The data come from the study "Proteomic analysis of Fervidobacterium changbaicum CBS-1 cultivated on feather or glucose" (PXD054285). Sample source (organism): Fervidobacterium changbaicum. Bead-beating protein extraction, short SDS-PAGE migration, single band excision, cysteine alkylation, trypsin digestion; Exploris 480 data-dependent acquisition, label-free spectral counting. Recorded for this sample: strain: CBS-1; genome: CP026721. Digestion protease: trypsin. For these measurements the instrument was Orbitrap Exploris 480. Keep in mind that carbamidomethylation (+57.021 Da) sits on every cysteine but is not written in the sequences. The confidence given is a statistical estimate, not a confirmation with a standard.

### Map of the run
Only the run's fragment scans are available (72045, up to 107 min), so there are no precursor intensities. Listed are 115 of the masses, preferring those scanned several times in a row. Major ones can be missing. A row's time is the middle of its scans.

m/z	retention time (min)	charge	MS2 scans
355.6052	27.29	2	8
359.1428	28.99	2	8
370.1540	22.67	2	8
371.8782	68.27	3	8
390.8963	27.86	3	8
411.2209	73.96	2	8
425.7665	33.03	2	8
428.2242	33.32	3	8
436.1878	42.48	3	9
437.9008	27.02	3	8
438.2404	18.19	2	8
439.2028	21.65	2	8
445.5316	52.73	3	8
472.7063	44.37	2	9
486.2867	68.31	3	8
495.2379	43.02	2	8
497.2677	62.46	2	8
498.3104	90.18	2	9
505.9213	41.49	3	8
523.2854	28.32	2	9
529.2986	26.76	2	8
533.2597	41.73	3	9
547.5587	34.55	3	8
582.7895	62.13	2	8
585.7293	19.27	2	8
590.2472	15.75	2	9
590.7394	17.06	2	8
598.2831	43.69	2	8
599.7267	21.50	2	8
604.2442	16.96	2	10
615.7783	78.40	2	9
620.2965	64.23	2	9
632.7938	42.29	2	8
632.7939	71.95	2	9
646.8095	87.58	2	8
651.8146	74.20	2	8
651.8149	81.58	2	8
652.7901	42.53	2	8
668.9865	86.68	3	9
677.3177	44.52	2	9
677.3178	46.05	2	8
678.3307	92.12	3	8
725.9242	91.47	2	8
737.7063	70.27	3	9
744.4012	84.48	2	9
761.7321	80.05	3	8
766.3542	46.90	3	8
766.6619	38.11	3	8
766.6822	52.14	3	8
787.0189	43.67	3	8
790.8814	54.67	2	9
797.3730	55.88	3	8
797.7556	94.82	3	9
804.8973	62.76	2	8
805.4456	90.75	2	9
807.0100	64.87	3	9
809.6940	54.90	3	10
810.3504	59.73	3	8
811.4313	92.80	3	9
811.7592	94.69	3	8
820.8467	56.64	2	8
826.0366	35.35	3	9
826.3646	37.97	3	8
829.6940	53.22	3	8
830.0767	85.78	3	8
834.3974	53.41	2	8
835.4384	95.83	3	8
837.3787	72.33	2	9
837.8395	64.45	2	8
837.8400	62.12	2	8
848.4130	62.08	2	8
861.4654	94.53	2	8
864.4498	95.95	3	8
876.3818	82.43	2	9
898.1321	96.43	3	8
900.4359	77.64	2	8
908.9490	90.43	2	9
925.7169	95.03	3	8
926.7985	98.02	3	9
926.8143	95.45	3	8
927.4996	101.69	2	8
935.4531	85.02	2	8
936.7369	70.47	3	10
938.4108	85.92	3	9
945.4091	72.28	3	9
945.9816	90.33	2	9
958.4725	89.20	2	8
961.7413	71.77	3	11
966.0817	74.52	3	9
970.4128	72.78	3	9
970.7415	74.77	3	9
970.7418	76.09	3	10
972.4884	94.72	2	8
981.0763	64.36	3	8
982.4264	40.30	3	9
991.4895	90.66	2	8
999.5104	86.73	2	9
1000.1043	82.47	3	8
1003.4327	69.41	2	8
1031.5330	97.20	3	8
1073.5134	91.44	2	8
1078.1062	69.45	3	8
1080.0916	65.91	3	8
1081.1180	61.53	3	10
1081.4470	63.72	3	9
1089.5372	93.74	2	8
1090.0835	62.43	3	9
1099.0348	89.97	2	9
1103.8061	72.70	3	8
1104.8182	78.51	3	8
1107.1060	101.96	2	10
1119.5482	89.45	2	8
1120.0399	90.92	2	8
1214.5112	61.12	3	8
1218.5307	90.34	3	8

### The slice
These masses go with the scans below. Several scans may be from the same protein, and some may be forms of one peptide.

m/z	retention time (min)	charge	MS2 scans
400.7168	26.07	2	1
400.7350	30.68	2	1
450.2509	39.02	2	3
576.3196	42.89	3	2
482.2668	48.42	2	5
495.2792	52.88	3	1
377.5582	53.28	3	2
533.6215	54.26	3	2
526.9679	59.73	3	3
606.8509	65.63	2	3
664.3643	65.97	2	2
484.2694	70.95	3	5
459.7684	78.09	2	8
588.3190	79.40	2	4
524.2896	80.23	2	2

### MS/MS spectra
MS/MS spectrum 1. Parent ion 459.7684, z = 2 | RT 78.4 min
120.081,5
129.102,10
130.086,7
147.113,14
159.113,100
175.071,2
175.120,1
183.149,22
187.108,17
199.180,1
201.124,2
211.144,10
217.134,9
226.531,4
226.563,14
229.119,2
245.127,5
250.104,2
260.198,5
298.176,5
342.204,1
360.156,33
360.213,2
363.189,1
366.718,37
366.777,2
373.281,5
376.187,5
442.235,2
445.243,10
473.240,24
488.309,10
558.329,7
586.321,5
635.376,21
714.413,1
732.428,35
Annotation: y1 +K = 147.113 | y2 +L = 260.198 | y3 +L = 373.281 | y4 +D = 488.309 | y5 +F = 635.376 | y6 +P = 732.428 | y6++ = 366.718 | b2 +SV = 187.108 | y1-H2O = 129.102 | y1-NH3 = 130.086 | y6-H2O = 714.413 | a2 = 159.113 | int DL-CO = 201.124 | int PF-CO = 217.134 | int DL = 229.119 | int PF = 245.127 | int DLL = 342.204 | int PFD = 360.156 | int FDL = 376.187 | int PFDL = 473.240 | int PFDLL = 586.321 | immonium F = 120.081
Top candidate: SVPFDLLK (confidence 99%)

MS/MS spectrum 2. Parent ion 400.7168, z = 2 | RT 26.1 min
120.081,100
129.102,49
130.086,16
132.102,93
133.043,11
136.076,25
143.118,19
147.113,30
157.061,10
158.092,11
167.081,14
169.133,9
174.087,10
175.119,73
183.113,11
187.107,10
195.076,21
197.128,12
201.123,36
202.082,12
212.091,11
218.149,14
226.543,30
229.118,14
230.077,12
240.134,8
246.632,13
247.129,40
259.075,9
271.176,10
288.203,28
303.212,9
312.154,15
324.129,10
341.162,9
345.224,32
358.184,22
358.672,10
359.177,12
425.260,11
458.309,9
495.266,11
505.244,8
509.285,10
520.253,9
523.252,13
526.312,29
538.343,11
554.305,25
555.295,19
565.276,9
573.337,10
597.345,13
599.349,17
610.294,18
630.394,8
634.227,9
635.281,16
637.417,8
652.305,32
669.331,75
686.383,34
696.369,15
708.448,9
Annotation: y1 +L = 132.102 | y2 +D = 247.129 | y5 +RPV = 599.349 | y6 +S = 686.383 | b2 +NS = 202.082 | b3 +R = 358.184 | b5 +PV = 554.305 | b6 +D = 669.331 | y2-H2O = 229.118 | b6-NH3 = 652.305 | a2 = 174.087 | a5 = 526.312 | int PVD = 312.154
Top candidate: NSRPVDL (confidence 95%)

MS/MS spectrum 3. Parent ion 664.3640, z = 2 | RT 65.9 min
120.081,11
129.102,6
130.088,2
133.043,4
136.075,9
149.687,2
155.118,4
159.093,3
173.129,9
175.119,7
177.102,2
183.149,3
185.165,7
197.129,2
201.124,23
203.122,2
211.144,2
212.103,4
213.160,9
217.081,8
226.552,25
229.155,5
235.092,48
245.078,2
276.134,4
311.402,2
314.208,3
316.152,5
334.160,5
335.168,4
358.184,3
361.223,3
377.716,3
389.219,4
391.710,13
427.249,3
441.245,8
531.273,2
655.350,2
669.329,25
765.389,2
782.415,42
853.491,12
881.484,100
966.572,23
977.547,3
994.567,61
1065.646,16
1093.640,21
Annotation: y2 +TD = 235.092 | y3 +V = 334.160 | b3 +NSR = 358.184 | b6 +PVD = 669.329 | b6++ = 335.168 | b7 +L = 782.415 | b7++ = 391.710 | b8 +V = 881.484 | b8++ = 441.245 | b9 +I = 994.567 | b10 +V = 1093.640 | y2-H2O = 217.081 | y3-H2O = 316.152 | b7-NH3 = 765.389 | b9-NH3 = 977.547 | a8 = 853.491 | a9 = 966.572 | a10 = 1065.646 | int VT-CO = 173.129 | int LV-CO = 185.165 | int PV = 197.129 | int VT = 201.124 | int LV = 213.160 | int IVT = 314.208
Top candidate: NSRPVDLVIVTD (confidence 99%)

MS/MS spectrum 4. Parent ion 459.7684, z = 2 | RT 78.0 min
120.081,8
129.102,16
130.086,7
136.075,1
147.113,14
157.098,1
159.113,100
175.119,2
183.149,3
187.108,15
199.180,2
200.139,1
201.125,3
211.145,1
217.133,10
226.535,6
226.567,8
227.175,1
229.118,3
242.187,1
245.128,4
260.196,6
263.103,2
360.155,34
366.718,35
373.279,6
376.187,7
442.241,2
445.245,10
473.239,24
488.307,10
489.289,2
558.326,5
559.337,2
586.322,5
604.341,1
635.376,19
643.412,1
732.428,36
The same precursor as scan 1 and at about the same time. Shared peaks include that scan's b2, y1, y2, y3, y4, y5, y6 and y6++.
Annotation: y1 +K = 147.113 | y2 +L = 260.196 | y3 +L = 373.279 | y4 +D = 488.307 | y5 +F = 635.376 | y6 +P = 732.428 | y6++ = 366.718 | b2 +SV = 187.108 | y1-H2O = 129.102 | y1-NH3 = 130.086 | y2-H2O = 242.187 | a2 = 159.113 | int LL-CO = 199.180 | int DL-CO = 201.125 | int PF-CO = 217.133 | int LL = 227.175 | int DL = 229.118 | int PF = 245.128 | int FD = 263.103 | int PFD = 360.155 | int FDL = 376.187 | int PFDL = 473.239 | int PFDLL = 586.322 | immonium F = 120.081
Top candidate: SVPFDLLK (confidence 99%)

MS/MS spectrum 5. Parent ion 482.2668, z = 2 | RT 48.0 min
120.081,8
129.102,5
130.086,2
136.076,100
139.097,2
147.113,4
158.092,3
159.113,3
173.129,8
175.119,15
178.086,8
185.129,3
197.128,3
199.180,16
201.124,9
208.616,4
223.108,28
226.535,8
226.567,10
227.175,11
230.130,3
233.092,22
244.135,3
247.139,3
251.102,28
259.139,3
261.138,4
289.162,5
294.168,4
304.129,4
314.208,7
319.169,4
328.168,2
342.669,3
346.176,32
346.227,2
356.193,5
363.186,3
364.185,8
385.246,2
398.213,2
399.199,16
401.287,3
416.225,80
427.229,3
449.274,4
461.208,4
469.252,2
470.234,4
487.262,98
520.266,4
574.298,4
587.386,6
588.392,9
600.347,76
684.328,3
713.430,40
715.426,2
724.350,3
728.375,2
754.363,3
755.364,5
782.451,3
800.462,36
Annotation: y1 +R = 175.119 | y3 +SG = 319.169 | y4 +P = 416.225 | y4++ = 208.616 | y5 +A = 487.262 | y5++ = 244.135 | y6 +L = 600.347 | y7 +L = 713.430 | y8 +S = 800.462 | b2 +YS = 251.102 | b3 +L = 364.185 | y1-NH3 = 158.092 | y4-H2O = 398.213 | y4-NH3 = 399.199 | y5-H2O = 469.252 | y5-NH3 = 470.234 | y8-H2O = 782.451 | b2-H2O = 233.092 | b3-H2O = 346.176 | a2 = 223.108 | int SL-CO = 173.129 | int LA = 185.129 | int LL-CO = 199.180 | int SL = 201.124 | int LL = 227.175 | int SLL = 314.208 | int SLLA = 385.246 | immonium Y = 136.076
Top candidate: YSLLAPSGR (confidence 99%)

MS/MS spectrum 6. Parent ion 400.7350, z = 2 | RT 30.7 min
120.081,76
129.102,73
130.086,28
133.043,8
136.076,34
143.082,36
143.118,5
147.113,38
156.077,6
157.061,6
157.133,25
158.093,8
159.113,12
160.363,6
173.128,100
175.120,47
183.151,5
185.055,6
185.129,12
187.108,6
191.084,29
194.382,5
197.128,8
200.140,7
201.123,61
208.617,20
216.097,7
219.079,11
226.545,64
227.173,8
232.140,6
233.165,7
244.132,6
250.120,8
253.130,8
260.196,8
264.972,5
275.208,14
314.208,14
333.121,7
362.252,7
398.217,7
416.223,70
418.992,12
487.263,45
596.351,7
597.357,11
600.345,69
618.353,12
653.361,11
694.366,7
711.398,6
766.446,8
Against scan 5, this peptide measures about 163.06 Da lighter. Recurring here: that scan's y1, y4, y4++, y5, y5++ and y6. Shifted by that mass: scan 5's b3 to 201.123 (b2 here).
Annotation: y1 +R = 175.120 | y2 +G = 232.140 | y4 +PS = 416.223 | y4++ = 208.617 | y5 +A = 487.263 | y5++ = 244.132 | y6 +L = 600.345 | b2 +SL = 201.123 | b3 +L = 314.208 | y1-NH3 = 158.093 | y4-H2O = 398.217 | a2 = 173.128 | int LA-CO = 157.133 | int LA = 185.129 | int LL = 227.173
Top candidate: SLLAPSGR (confidence 95%)

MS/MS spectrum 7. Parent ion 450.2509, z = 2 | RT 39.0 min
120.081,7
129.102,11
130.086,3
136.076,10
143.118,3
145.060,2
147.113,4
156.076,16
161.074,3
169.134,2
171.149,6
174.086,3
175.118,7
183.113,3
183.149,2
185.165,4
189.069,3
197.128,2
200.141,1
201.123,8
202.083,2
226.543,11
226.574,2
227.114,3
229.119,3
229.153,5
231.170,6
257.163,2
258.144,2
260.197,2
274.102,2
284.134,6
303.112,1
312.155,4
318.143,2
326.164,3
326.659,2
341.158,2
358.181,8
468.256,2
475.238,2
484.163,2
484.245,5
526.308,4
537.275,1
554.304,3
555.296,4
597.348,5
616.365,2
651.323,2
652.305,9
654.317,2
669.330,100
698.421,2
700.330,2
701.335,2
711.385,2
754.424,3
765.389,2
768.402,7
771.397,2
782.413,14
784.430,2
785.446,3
Relative to scan 2, this peptide measures about 99.07 Da heavier. Recurring here: that scan's b2, b3, b5 and b6. Moved by the same mass: scan 2's y1 to 231.170 (y2 here), y5 to 698.421 (y6 here), y6 to 785.446 (y7 here).
Annotation: y2 +LV = 231.170 | y6 = 698.421 | y7 +S = 785.446 | b2 +NS = 202.083 | b3 +R = 358.181 | b5 +PV = 554.304 | b6 +D = 669.330 | b7 +L = 782.413 | b3-NH3 = 341.158 | b5-NH3 = 537.275 | b6-H2O = 651.323 | b6-NH3 = 652.305 | b6-H2O++ = 326.164 | b6-NH3++ = 326.659 | b7-NH3 = 765.389 | a2 = 174.086 | a5 = 526.308 | a7 = 754.424 | int PV-CO = 169.134 | int PV = 197.128 | int DL-CO = 201.123 | int DL = 229.119 | int PVD = 312.155 | int RPVD = 468.256
Top candidate: NSRPVDLV (confidence 99%)

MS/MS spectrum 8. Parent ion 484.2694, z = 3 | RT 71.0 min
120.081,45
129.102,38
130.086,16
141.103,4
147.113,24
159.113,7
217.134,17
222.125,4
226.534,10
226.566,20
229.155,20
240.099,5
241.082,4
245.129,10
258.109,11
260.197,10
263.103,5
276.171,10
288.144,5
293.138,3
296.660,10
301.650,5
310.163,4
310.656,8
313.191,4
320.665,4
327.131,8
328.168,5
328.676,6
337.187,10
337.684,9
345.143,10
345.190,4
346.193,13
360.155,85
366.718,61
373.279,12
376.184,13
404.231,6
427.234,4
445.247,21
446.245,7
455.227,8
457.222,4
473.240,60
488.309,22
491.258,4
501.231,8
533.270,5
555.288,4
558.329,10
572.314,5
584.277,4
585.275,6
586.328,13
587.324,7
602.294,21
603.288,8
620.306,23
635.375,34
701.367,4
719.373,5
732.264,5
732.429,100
Against scan 1, this peptide measures about 532.26 Da heavier. Recurring here: scan 1's y1, y2, y3, y4, y5, y6 and y6++. Moved by the same mass: scan 1's b2 to 719.373 (b6 here).
Annotation: y1 +K = 147.113 | y2 +L = 260.197 | y3 +L = 373.279 | y4 +D = 488.309 | y5 +F = 635.375 | y6 +P = 732.429 | y6++ = 366.718 | b2 +FK = 276.171 | b3 +Q = 404.231 | b4 +E = 533.270 | b5 +S = 620.306 | b5++ = 310.656 | b6 +V = 719.373 | y1-H2O = 129.102 | y1-NH3 = 130.086 | b5-H2O = 602.294 | b5-H2O++ = 301.650 | b6-H2O = 701.367 | b8-H2O++ = 473.240 | int PF-CO = 217.134 | int QE-H2O = 240.099 | int PF = 245.129 | int QE = 258.109 | int FD = 263.103 | int QES-H2O = 327.131 | int QES = 345.143 | int PFD = 360.155 | int FDL = 376.184 | int PFDLL = 586.328 | immonium F = 120.081
Top candidate: FKQESVPFDLLK (confidence 99%)

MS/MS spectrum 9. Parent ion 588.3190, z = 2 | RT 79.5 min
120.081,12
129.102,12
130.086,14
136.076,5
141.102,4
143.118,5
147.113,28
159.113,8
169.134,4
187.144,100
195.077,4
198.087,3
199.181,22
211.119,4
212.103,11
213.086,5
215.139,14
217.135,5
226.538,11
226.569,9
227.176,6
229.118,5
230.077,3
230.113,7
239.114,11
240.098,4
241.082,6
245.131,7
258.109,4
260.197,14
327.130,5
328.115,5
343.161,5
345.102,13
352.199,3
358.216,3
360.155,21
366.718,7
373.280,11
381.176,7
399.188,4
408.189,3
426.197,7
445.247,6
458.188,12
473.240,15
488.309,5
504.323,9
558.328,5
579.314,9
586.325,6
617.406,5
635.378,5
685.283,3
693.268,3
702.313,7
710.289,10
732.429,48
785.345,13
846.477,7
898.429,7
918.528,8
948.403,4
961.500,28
Against scan 1, the neutral mass is about 257.10 Da heavier. Recurring here: that scan's y1, y2, y3, y4, y5, y6 and y6++.
Annotation: y1 +K = 147.113 | y2 +L = 260.197 | y3 +L = 373.280 | y4 +D = 488.309 | y5 +F = 635.378 | y6 +P = 732.429 | y6++ = 366.718 | y8 +SV = 918.528 | b2 +QE = 258.109 | y1-H2O = 129.102 | y1-NH3 = 130.086 | b2-H2O = 240.098 | b2-NH3 = 241.082 | b3-H2O = 327.130 | b3-NH3 = 328.115 | b4-H2O = 426.197 | b7-H2O = 785.345 | b8-H2O = 898.429 | a2 = 230.113 | p-H2O++ = 579.314 | int PFD = 360.155 | int PFDL = 473.240 | int PFDLL = 586.325 | immonium F = 120.081
Top candidate: QESVPFDLLK (confidence 99%)

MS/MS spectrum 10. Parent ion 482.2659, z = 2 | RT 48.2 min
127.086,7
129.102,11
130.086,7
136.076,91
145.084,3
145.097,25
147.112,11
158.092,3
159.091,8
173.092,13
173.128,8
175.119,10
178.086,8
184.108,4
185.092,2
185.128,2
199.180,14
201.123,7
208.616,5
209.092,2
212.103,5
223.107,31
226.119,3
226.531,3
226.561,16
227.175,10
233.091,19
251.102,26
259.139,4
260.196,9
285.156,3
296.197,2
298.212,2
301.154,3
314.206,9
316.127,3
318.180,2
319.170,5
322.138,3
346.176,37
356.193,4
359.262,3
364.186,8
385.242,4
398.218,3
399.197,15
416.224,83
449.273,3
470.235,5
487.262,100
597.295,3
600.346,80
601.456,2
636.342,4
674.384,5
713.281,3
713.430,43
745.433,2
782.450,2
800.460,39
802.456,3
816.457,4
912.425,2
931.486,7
The same precursor as scan 5 and at about the same time. The peaks in common include scan 5's y1, y3, y4, y4++, y5, y6, y7 and y8.
Annotation: y1 +R = 175.119 | y3 +SG = 319.170 | y4 +P = 416.224 | y4++ = 208.616 | y5 +A = 487.262 | y6 +L = 600.346 | y7 +L = 713.430 | y8 +S = 800.460 | b2 +YS = 251.102 | b3 +L = 364.186 | y1-NH3 = 158.092 | y4-H2O = 398.218 | y4-NH3 = 399.197 | y5-NH3 = 470.235 | y8-H2O = 782.450 | b2-H2O = 233.091 | b3-H2O = 346.176 | a2 = 223.107 | int SL-CO = 173.128 | int PS = 185.092 | int LA = 185.128 | int LL-CO = 199.180 | int SL = 201.123 | int LL = 227.175 | int SLL-H2O = 296.197 | int LLA = 298.212 | int SLL = 314.206 | int SLLA = 385.242 | immonium Y = 136.076
Top candidate: YSLLAPSGR (confidence 99%)
Likely interfering peptide: ATPNKDAAWEVLK, charge 3, m/z 481.59; its peaks: y1 = 147.112 | b2 = 173.092 | y2 = 260.196 | y3 = 359.262 | y5 = 674.384 | y7 = 816.457 | y8 = 931.486

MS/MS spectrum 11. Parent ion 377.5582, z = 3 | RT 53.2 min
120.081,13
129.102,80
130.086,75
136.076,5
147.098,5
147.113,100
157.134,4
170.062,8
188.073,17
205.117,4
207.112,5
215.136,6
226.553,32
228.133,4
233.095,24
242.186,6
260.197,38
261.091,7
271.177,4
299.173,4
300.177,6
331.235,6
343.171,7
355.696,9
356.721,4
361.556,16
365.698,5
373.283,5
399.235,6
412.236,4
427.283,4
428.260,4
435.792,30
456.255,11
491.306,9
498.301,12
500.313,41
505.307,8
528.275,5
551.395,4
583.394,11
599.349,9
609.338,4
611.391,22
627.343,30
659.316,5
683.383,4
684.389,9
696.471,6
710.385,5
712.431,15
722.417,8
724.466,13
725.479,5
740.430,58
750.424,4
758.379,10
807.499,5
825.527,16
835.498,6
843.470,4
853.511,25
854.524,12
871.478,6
Annotation: y1 +K = 147.113 | y2 +L = 260.197 | y3 +I = 373.283 | y7++ = 435.792 | y8++ +E = 500.313 | b2 +ME = 261.091 | b5 +LRE = 659.316 | b6 +V = 758.379 | b7 +I = 871.478 | y1-H2O = 129.102 | y1-NH3 = 130.086 | y2-H2O = 242.186 | y7-NH3++ = 427.283 | y8-H2O++ = 491.306 | a2 = 233.095 | a7 = 843.470 | int ELR = 399.235 | int LREV = 498.301 | int ELRE = 528.275
Top candidate: MELREVILK (confidence 90%)
Likely interfering peptide: GRELLNIAIK, charge 3, m/z 376.24; its peaks: y3 = 331.235 | b3 = 343.171 | b4 = 456.255 | b6 = 683.383

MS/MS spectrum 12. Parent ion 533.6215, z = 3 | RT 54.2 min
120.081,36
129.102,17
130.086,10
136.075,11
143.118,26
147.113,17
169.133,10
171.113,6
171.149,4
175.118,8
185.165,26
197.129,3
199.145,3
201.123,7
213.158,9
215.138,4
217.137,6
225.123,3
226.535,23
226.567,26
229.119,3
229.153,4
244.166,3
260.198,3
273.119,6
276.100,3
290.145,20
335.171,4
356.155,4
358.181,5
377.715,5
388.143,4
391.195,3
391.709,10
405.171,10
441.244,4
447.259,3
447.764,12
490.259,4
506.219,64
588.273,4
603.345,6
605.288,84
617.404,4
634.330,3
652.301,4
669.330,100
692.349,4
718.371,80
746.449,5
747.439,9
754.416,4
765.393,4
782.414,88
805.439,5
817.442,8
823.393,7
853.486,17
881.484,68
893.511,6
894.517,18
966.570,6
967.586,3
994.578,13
Against scan 3, the neutral mass is about 271.13 Da heavier. Recurring here: scan 3's b3, b6, b6++, b7, b7++, b8 and b8++. Moved by the same mass: scan 3's y2 to 506.219 (y4 here), y3 to 605.288 (y5 here).
Annotation: y2 +RD = 290.145 | y3 +D = 405.171 | y4 +T = 506.219 | y5 +V = 605.288 | y6 +I = 718.371 | y7 +V = 817.442 | b3 +NSR = 358.181 | b6 +PVD = 669.330 | b6++ = 335.171 | b7 +L = 782.414 | b7++ = 391.709 | b8 +V = 881.484 | b8++ = 441.244 | y2-NH3 = 273.119 | y3-NH3 = 388.143 | b6-NH3 = 652.301 | b7-NH3 = 765.393 | a7 = 754.416 | a8 = 853.486 | int PV-CO = 169.133 | int LV-CO = 185.165 | int PV = 197.129 | int VT = 201.123 | int LV = 213.158 | int DL = 229.119
Top candidate: NSRPVDLVIVTDRD (confidence 99%)

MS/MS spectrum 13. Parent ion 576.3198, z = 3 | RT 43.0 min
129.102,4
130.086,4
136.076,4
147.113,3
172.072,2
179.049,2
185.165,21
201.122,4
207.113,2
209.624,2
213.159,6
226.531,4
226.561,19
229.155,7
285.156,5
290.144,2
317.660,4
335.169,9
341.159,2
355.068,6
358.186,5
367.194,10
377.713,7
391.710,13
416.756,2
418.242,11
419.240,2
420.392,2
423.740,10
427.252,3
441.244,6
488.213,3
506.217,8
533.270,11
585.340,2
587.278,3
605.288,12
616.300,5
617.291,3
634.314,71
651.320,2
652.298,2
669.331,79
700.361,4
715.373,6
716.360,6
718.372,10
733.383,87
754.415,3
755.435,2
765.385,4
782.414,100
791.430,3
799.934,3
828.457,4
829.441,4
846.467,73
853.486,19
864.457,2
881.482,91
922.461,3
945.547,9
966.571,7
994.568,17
Relative to scan 12, the neutral mass is about 128.09 Da heavier. Shared peaks include that scan's b3, b6, b6++, b7, b7++, b8 and b8++. Moved by the same mass: scan 12's y2 to 418.242 (y3 here), y3 to 533.270 (y4 here), y4 to 634.314 (y5 here), y5 to 733.383 (y6 here), y6 to 846.467 (y7 here).
Annotation: y1 +K = 147.113 | y3 +RD = 418.242 | y3++ = 209.624 | y4 +D = 533.270 | y5 +T = 634.314 | y5++ = 317.660 | y6 +V = 733.383 | y6++ = 367.194 | y7 +I = 846.467 | y7++ = 423.740 | b3 +NSR = 358.186 | b6 +PVD = 669.331 | b6++ = 335.169 | b7 +L = 782.414 | b7++ = 391.710 | b8 +V = 881.482 | b8++ = 441.244 | b9 +I = 994.568 | y1-H2O = 129.102 | y1-NH3 = 130.086 | y5-H2O = 616.300 | y5-NH3 = 617.291 | y6-H2O = 715.373 | y6-NH3 = 716.360 | y7-H2O = 828.457 | y7-NH3 = 829.441 | b3-NH3 = 341.159 | b6-H2O = 651.320 | b6-NH3 = 652.298 | b7-NH3 = 765.385 | b8-NH3 = 864.457 | a7 = 754.415 | a8 = 853.486 | a9 = 966.571 | int LV-CO = 185.165 | int VT = 201.122 | int LV = 213.159 | int VDLV = 427.252 | int TDRD = 488.213
Top candidate: NSRPVDLVIVTDRDK (confidence 99%)

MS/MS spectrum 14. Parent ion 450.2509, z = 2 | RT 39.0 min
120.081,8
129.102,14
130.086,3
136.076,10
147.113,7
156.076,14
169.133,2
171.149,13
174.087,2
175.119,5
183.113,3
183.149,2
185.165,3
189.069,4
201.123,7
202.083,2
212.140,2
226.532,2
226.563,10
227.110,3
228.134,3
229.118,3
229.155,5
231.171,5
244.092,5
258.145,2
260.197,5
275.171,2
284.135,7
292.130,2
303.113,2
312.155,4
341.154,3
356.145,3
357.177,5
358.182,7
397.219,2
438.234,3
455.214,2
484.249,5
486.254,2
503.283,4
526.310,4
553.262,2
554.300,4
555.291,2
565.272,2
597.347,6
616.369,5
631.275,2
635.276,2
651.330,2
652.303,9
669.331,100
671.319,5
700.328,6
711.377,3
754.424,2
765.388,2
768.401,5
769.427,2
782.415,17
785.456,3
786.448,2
Same precursor as scan 7 and at about the same time. The peaks in common include scan 7's b2, b3, b5, b6, b7, y2 and y7.
Annotation: y2 +LV = 231.171 | y7 = 785.456 | b2 +NS = 202.083 | b3 +R = 358.182 | b5 +PV = 554.300 | b6 +D = 669.331 | b7 +L = 782.415 | b3-NH3 = 341.154 | b6-NH3 = 652.303 | b7-NH3 = 765.388 | a2 = 174.087 | a5 = 526.310 | a7 = 754.424 | int DL-CO = 201.123 | int DL = 229.118 | int PVD = 312.155
Top candidate: NSRPVDLV (confidence 98%)

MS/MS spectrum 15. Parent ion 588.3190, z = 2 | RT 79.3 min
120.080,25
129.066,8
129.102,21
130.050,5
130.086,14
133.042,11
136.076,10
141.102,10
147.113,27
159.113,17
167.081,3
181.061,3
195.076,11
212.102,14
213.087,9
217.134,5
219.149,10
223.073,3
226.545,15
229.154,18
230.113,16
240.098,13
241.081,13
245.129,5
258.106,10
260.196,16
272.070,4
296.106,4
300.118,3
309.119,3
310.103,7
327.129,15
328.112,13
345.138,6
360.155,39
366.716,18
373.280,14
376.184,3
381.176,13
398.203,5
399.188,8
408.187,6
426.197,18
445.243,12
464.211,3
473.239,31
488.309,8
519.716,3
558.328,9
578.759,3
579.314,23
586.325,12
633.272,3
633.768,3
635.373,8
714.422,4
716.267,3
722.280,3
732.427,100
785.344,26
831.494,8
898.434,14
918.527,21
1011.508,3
Same precursor as scan 9 and at about the same time. The peaks in common include that scan's y1, y2, y3, y4, y5, y6, y6++ and y8.
Annotation: y1 +K = 147.113 | y2 +L = 260.196 | y3 +L = 373.280 | y4 +D = 488.309 | y5 +F = 635.373 | y6 +P = 732.427 | y6++ = 366.716 | y7 +V = 831.494 | y8 +S = 918.527 | b2 +QE = 258.106 | b3 +S = 345.138 | y1-H2O = 129.102 | y1-NH3 = 130.086 | y6-H2O = 714.422 | b2-H2O = 240.098 | b2-NH3 = 241.081 | b3-H2O = 327.129 | b3-NH3 = 328.112 | b4-H2O = 426.197 | b7-H2O = 785.344 | b8-H2O = 898.434 | b9-H2O = 1011.508 | a2 = 230.113 | p-H2O++ = 579.314 | int PF-CO = 217.134 | int PF = 245.129 | int PFD = 360.155 | int FDL = 376.184 | int PFDL = 473.239 | int PFDLL = 586.325 | immonium F = 120.080
Top candidate: QESVPFDLLK (confidence 99%)

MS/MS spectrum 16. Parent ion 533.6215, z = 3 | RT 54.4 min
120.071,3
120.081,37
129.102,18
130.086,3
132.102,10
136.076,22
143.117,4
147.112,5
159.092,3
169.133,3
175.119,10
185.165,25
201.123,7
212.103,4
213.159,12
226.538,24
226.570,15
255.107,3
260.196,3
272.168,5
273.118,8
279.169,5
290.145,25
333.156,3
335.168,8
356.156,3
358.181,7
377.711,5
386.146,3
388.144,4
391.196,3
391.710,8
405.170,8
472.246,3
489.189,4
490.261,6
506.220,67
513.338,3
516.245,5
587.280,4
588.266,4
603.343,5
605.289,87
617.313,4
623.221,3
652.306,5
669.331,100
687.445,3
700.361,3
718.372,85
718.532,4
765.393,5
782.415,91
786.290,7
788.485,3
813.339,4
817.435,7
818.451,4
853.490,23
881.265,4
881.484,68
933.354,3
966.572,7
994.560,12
The same precursor as scan 12 and at about the same time. Shared peaks include scan 12's b7++, b8, y2, y3, y4, y5, y6 and y7.
Annotation: y2 +RD = 290.145 | y3 +D = 405.170 | y4 +T = 506.220 | y5 +V = 605.289 | y6 +I = 718.372 | y7 +V = 817.435 | b3 +NSR = 358.181 | b6 +PVD = 669.331 | b6++ = 335.168 | b7 +L = 782.415 | b7++ = 391.710 | b8 +V = 881.484 | b9 +I = 994.560 | y2-NH3 = 273.118 | y3-NH3 = 388.144 | y4-NH3 = 489.189 | y5-H2O = 587.280 | y5-NH3 = 588.266 | y6-H2O = 700.361 | b6-NH3 = 652.306 | b7-NH3 = 765.393 | a8 = 853.490 | a9 = 966.572 | int LV-CO = 185.165 | int VT = 201.123 | int LV = 213.159
Top candidate: NSRPVDLVIVTDRD (confidence 99%)

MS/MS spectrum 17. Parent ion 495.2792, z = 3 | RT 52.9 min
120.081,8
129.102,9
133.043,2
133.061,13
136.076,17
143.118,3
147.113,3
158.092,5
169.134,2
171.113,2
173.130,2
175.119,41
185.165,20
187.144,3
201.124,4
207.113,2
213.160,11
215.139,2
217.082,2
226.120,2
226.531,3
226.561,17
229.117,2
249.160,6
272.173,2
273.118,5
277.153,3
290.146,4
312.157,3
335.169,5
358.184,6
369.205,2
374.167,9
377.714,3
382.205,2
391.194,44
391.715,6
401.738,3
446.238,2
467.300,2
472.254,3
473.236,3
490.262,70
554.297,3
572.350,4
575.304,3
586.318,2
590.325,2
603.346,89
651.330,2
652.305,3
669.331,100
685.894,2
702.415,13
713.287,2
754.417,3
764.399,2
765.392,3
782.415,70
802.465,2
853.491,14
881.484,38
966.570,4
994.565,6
Compared with scan 12, the neutral mass is about 115.03 Da lighter. Shared peaks include scan 12's b3, b6, b6++, b7, b7++ and b8. Shifted by that mass: scan 12's y2 to 175.119 (y1 here), y3 to 290.146 (y2 here), y4 to 391.194 (y3 here), y5 to 490.262 (y4 here), y6 to 603.346 (y5 here).
Annotation: y1 +R = 175.119 | y2 +D = 290.146 | y3 +T = 391.194 | y4 +V = 490.262 | y5 +I = 603.346 | y6 +V = 702.415 | b3 +NSR = 358.184 | b6 +PVD = 669.331 | b6++ = 335.169 | b7 +L = 782.415 | b7++ = 391.715 | b8 +V = 881.484 | b9 +I = 994.565 | y1-NH3 = 158.092 | y2-NH3 = 273.118 | y3-NH3 = 374.167 | y4-H2O = 472.254 | y4-NH3 = 473.236 | y5-NH3 = 586.318 | b6-NH3 = 652.305 | b7-H2O = 764.399 | b7-NH3 = 765.392 | a7 = 754.417 | a8 = 853.491 | a9 = 966.570 | int VT-CO = 173.130 | int LV-CO = 185.165 | int VT = 201.124 | int LV = 213.160 | int TD = 217.082 | int DL = 229.117 | int PVD = 312.157
Top candidate: NSRPVDLVIVTDR (confidence 99%)

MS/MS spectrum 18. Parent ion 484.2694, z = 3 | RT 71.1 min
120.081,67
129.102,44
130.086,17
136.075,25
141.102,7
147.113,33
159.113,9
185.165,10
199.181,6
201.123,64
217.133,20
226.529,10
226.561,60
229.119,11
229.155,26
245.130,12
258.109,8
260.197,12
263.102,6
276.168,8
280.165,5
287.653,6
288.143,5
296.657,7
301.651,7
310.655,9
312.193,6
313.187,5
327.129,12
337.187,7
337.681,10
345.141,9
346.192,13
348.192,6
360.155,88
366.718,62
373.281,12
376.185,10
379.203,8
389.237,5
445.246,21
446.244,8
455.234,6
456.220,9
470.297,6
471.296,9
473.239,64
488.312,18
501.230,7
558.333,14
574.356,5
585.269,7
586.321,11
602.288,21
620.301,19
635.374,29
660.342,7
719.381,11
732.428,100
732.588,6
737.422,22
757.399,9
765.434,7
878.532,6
Same precursor as scan 8 and at about the same time. Recurring here: scan 8's b5++, y1, y2, y3, y4, y5, y6 and y6++.
Annotation: y1 +K = 147.113 | y2 +L = 260.197 | y3 +L = 373.281 | y4 +D = 488.312 | y5 +F = 635.374 | y6 +P = 732.428 | y6++ = 366.718 | b2 +FK = 276.168 | b5 +QES = 620.301 | b5++ = 310.655 | y1-H2O = 129.102 | y1-NH3 = 130.086 | y4-H2O = 470.297 | b5-H2O = 602.288 | b5-H2O++ = 301.651 | b8-H2O++ = 473.239 | int DL-CO = 201.123 | int PF-CO = 217.133 | int DL = 229.119 | int PF = 245.130 | int QE = 258.109 | int FD = 263.102 | int QES-H2O = 327.129 | int QES = 345.141 | int PFD = 360.155 | int FDL = 376.185 | int PFDLL = 586.321 | immonium F = 120.081
Top candidate: FKQESVPFDLLK (confidence 99%)

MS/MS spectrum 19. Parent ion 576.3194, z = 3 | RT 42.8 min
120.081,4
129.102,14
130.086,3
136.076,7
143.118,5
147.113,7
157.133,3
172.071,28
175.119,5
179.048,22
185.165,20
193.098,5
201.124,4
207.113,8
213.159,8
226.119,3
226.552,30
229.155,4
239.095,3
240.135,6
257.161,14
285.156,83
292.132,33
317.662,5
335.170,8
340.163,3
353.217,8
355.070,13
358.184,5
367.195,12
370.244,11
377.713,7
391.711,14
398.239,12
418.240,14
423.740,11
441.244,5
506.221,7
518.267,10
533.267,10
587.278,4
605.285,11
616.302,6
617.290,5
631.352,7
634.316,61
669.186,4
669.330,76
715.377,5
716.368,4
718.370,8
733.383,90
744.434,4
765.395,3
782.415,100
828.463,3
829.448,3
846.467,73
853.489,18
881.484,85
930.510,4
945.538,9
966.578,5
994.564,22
The same precursor as scan 13 and at about the same time. Shared peaks include that scan's y3, y4, y5, y5++, y6, y6++, y7 and y7++.
Annotation: y1 +K = 147.113 | y3 +RD = 418.240 | y4 +D = 533.267 | y5 +T = 634.316 | y5++ = 317.662 | y6 +V = 733.383 | y6++ = 367.195 | y7 +I = 846.467 | y7++ = 423.740 | y8 +V = 945.538 | b3 +NSR = 358.184 | b6 +PVD = 669.330 | b6++ = 335.170 | b7 +L = 782.415 | b7++ = 391.711 | b8 +V = 881.484 | b8++ = 441.244 | b9 +I = 994.564 | y1-H2O = 129.102 | y1-NH3 = 130.086 | y5-H2O = 616.302 | y5-NH3 = 617.290 | y6-H2O = 715.377 | y7-H2O = 828.463 | y7-NH3 = 829.448 | b7-NH3 = 765.395 | a8 = 853.489 | a9 = 966.578 | int LV-CO = 185.165 | int VT = 201.124 | int LV = 213.159
Top candidate: NSRPVDLVIVTDRDK (confidence 99%)

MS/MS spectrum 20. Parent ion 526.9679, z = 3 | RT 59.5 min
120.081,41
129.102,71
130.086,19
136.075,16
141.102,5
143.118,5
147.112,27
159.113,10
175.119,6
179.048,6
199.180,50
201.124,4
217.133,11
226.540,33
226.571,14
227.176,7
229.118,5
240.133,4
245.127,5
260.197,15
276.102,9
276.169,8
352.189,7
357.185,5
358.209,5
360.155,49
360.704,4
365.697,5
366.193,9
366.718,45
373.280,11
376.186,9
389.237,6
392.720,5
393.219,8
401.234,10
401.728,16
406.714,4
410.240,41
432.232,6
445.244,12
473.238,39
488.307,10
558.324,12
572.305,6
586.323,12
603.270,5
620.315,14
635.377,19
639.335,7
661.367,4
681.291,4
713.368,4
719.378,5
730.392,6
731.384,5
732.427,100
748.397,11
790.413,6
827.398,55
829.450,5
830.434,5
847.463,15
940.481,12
Relative to scan 8, this peptide measures about 128.10 Da heavier. The peaks in common include scan 8's y1, y2, y3, y4, y5, y6 and y6++. Moved by the same mass: scan 8's b4 to 661.367 (b5 here), b5 to 748.397 (b6 here), b6 to 847.463 (b7 here).
Annotation: y1 +K = 147.112 | y2 +L = 260.197 | y3 +L = 373.280 | y4 +D = 488.307 | y5 +F = 635.377 | y6 +P = 732.427 | y6++ = 366.718 | b2 +KF = 276.169 | b5 +KQE = 661.367 | b6 +S = 748.397 | b7 +V = 847.463 | y1-H2O = 129.102 | y1-NH3 = 130.086 | y6-NH3++ = 358.209 | b6-H2O = 730.392 | b6-H2O++ = 365.697 | b6-NH3++ = 366.193 | b7-H2O = 829.450 | b7-NH3 = 830.434 | int PFD = 360.155 | int FDL = 376.186 | int KQES = 473.238 | int PFDLL = 586.323 | immonium F = 120.081
Top candidate: KFKQESVPFDLLK (confidence 99%)

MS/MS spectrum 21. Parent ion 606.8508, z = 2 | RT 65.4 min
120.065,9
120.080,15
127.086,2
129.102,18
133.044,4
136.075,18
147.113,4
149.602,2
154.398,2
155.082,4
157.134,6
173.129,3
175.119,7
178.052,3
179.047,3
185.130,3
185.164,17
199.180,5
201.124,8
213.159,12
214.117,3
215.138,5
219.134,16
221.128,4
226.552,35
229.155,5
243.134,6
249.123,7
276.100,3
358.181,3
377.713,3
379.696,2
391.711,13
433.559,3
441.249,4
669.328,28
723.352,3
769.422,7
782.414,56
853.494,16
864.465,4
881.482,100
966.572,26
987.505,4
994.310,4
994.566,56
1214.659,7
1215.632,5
Compared with scan 3, this peptide measures about 115.03 Da lighter. Shared peaks include that scan's b3, b6, b7, b7++, b8, b8++ and b9. Shifted by that mass: that scan's y2 to 120.065 (y1 here), y3 to 219.134 (y2 here).
Annotation: y1 +T = 120.065 | y2 +V = 219.134 | b3 +NSR = 358.181 | b6 +PVD = 669.328 | b7 +L = 782.414 | b7++ = 391.711 | b8 +V = 881.482 | b8++ = 441.249 | b9 +I = 994.566 | y2-H2O = 201.124 | a9 = 966.572 | int LV-CO = 185.164 | int LV = 213.159
Top candidate: NSRPVDLVIVT (confidence 99%)

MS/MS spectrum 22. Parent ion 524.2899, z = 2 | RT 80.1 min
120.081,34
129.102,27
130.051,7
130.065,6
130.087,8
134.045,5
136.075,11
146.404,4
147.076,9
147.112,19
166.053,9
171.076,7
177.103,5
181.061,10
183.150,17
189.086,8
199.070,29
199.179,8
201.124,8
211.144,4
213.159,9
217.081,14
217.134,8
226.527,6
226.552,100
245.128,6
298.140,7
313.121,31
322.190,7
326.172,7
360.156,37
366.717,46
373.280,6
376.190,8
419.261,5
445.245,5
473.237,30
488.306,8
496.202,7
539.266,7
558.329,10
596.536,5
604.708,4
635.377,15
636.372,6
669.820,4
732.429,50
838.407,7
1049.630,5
Relative to scan 9, this peptide measures about 128.06 Da lighter. The peaks in common include that scan's y1, y3, y4, y5, y6 and y6++.
Annotation: y1 +K = 147.112 | y3 +LL = 373.280 | y4 +D = 488.306 | y5 +F = 635.377 | y6 +P = 732.429 | y6++ = 366.717 | b2 +ES = 217.081 | y1-H2O = 129.102 | y1-NH3 = 130.087 | b2-H2O = 199.070 | b3-H2O = 298.140 | a2 = 189.086 | int PFD = 360.156 | int PFDL = 473.237 | immonium F = 120.081
Top candidate: ESVPFDLLK (confidence 99%)

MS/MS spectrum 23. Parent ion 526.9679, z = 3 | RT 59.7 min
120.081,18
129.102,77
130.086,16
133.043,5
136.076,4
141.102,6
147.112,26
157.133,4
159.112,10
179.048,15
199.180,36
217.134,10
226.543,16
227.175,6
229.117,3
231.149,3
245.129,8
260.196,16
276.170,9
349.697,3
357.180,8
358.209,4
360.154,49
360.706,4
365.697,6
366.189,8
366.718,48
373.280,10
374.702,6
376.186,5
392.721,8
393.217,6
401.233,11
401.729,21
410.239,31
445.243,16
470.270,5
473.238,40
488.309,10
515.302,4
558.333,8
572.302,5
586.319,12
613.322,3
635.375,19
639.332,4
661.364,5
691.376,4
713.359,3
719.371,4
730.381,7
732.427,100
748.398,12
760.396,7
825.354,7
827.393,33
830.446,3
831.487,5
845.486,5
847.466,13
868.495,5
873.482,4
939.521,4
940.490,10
Same precursor as scan 20 and at about the same time. Recurring here: scan 20's b7, y1, y2, y3, y4, y5, y6 and y6++.
Annotation: y1 +K = 147.112 | y2 +L = 260.196 | y3 +L = 373.280 | y4 +D = 488.309 | y5 +F = 635.375 | y6 +P = 732.427 | y6++ = 366.718 | y7 +V = 831.487 | b2 +KF = 276.170 | b5 +KQE = 661.364 | b6 +S = 748.398 | b6++ = 374.702 | b7 +V = 847.466 | y1-H2O = 129.102 | y1-NH3 = 130.086 | b4-NH3 = 515.302 | b6-H2O = 730.381 | b6-H2O++ = 365.697 | b6-NH3++ = 366.189 | b7-NH3 = 830.446 | int PFD = 360.154 | int FDL = 376.186 | int KQES = 473.238 | int PFDLL = 586.319 | immonium F = 120.081
Top candidate: KFKQESVPFDLLK (confidence 99%)

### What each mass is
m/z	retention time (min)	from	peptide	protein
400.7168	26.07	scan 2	NSRPVDL	Nitroreductase (A0ABX5QUY7)
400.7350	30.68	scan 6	SLLAPSGR	Nitroreductase (A0ABX5QUY7)
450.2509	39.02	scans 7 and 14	NSRPVDLV	Nitroreductase (A0ABX5QUY7)
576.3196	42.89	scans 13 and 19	NSRPVDLVIVTDRDK	Nitroreductase (A0ABX5QUY7)
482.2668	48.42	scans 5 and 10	YSLLAPSGR	Nitroreductase (A0ABX5QUY7)
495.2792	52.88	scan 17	NSRPVDLVIVTDR	Nitroreductase (A0ABX5QUY7)
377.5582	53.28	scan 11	MELREVILK	Nitroreductase (A0ABX5QUY7)
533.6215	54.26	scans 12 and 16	NSRPVDLVIVTDRD	Nitroreductase (A0ABX5QUY7)
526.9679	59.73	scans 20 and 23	KFKQESVPFDLLK	Nitroreductase (A0ABX5QUY7)
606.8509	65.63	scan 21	NSRPVDLVIVT	Nitroreductase (A0ABX5QUY7)
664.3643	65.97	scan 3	NSRPVDLVIVTD	Nitroreductase (A0ABX5QUY7)
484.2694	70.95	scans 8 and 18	FKQESVPFDLLK	Nitroreductase (A0ABX5QUY7)
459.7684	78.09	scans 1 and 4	SVPFDLLK	Nitroreductase (A0ABX5QUY7)
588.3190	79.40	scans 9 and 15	QESVPFDLLK	Nitroreductase (A0ABX5QUY7)
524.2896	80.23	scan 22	ESVPFDLLK	Nitroreductase (A0ABX5QUY7)

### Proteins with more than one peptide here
- Scans 1, 2, 3, 4, 5, 6, 7, 8, 9, 10, 11, 12, 13, 14, 15, 16, 17, 18, 19, 20, 21, 22 and 23: 15 peptides of Nitroreductase (CBS1_09875, A0ABX5QUY7). These scans cover residues 1-9, 15-27 and 32-55 of its 172 residues.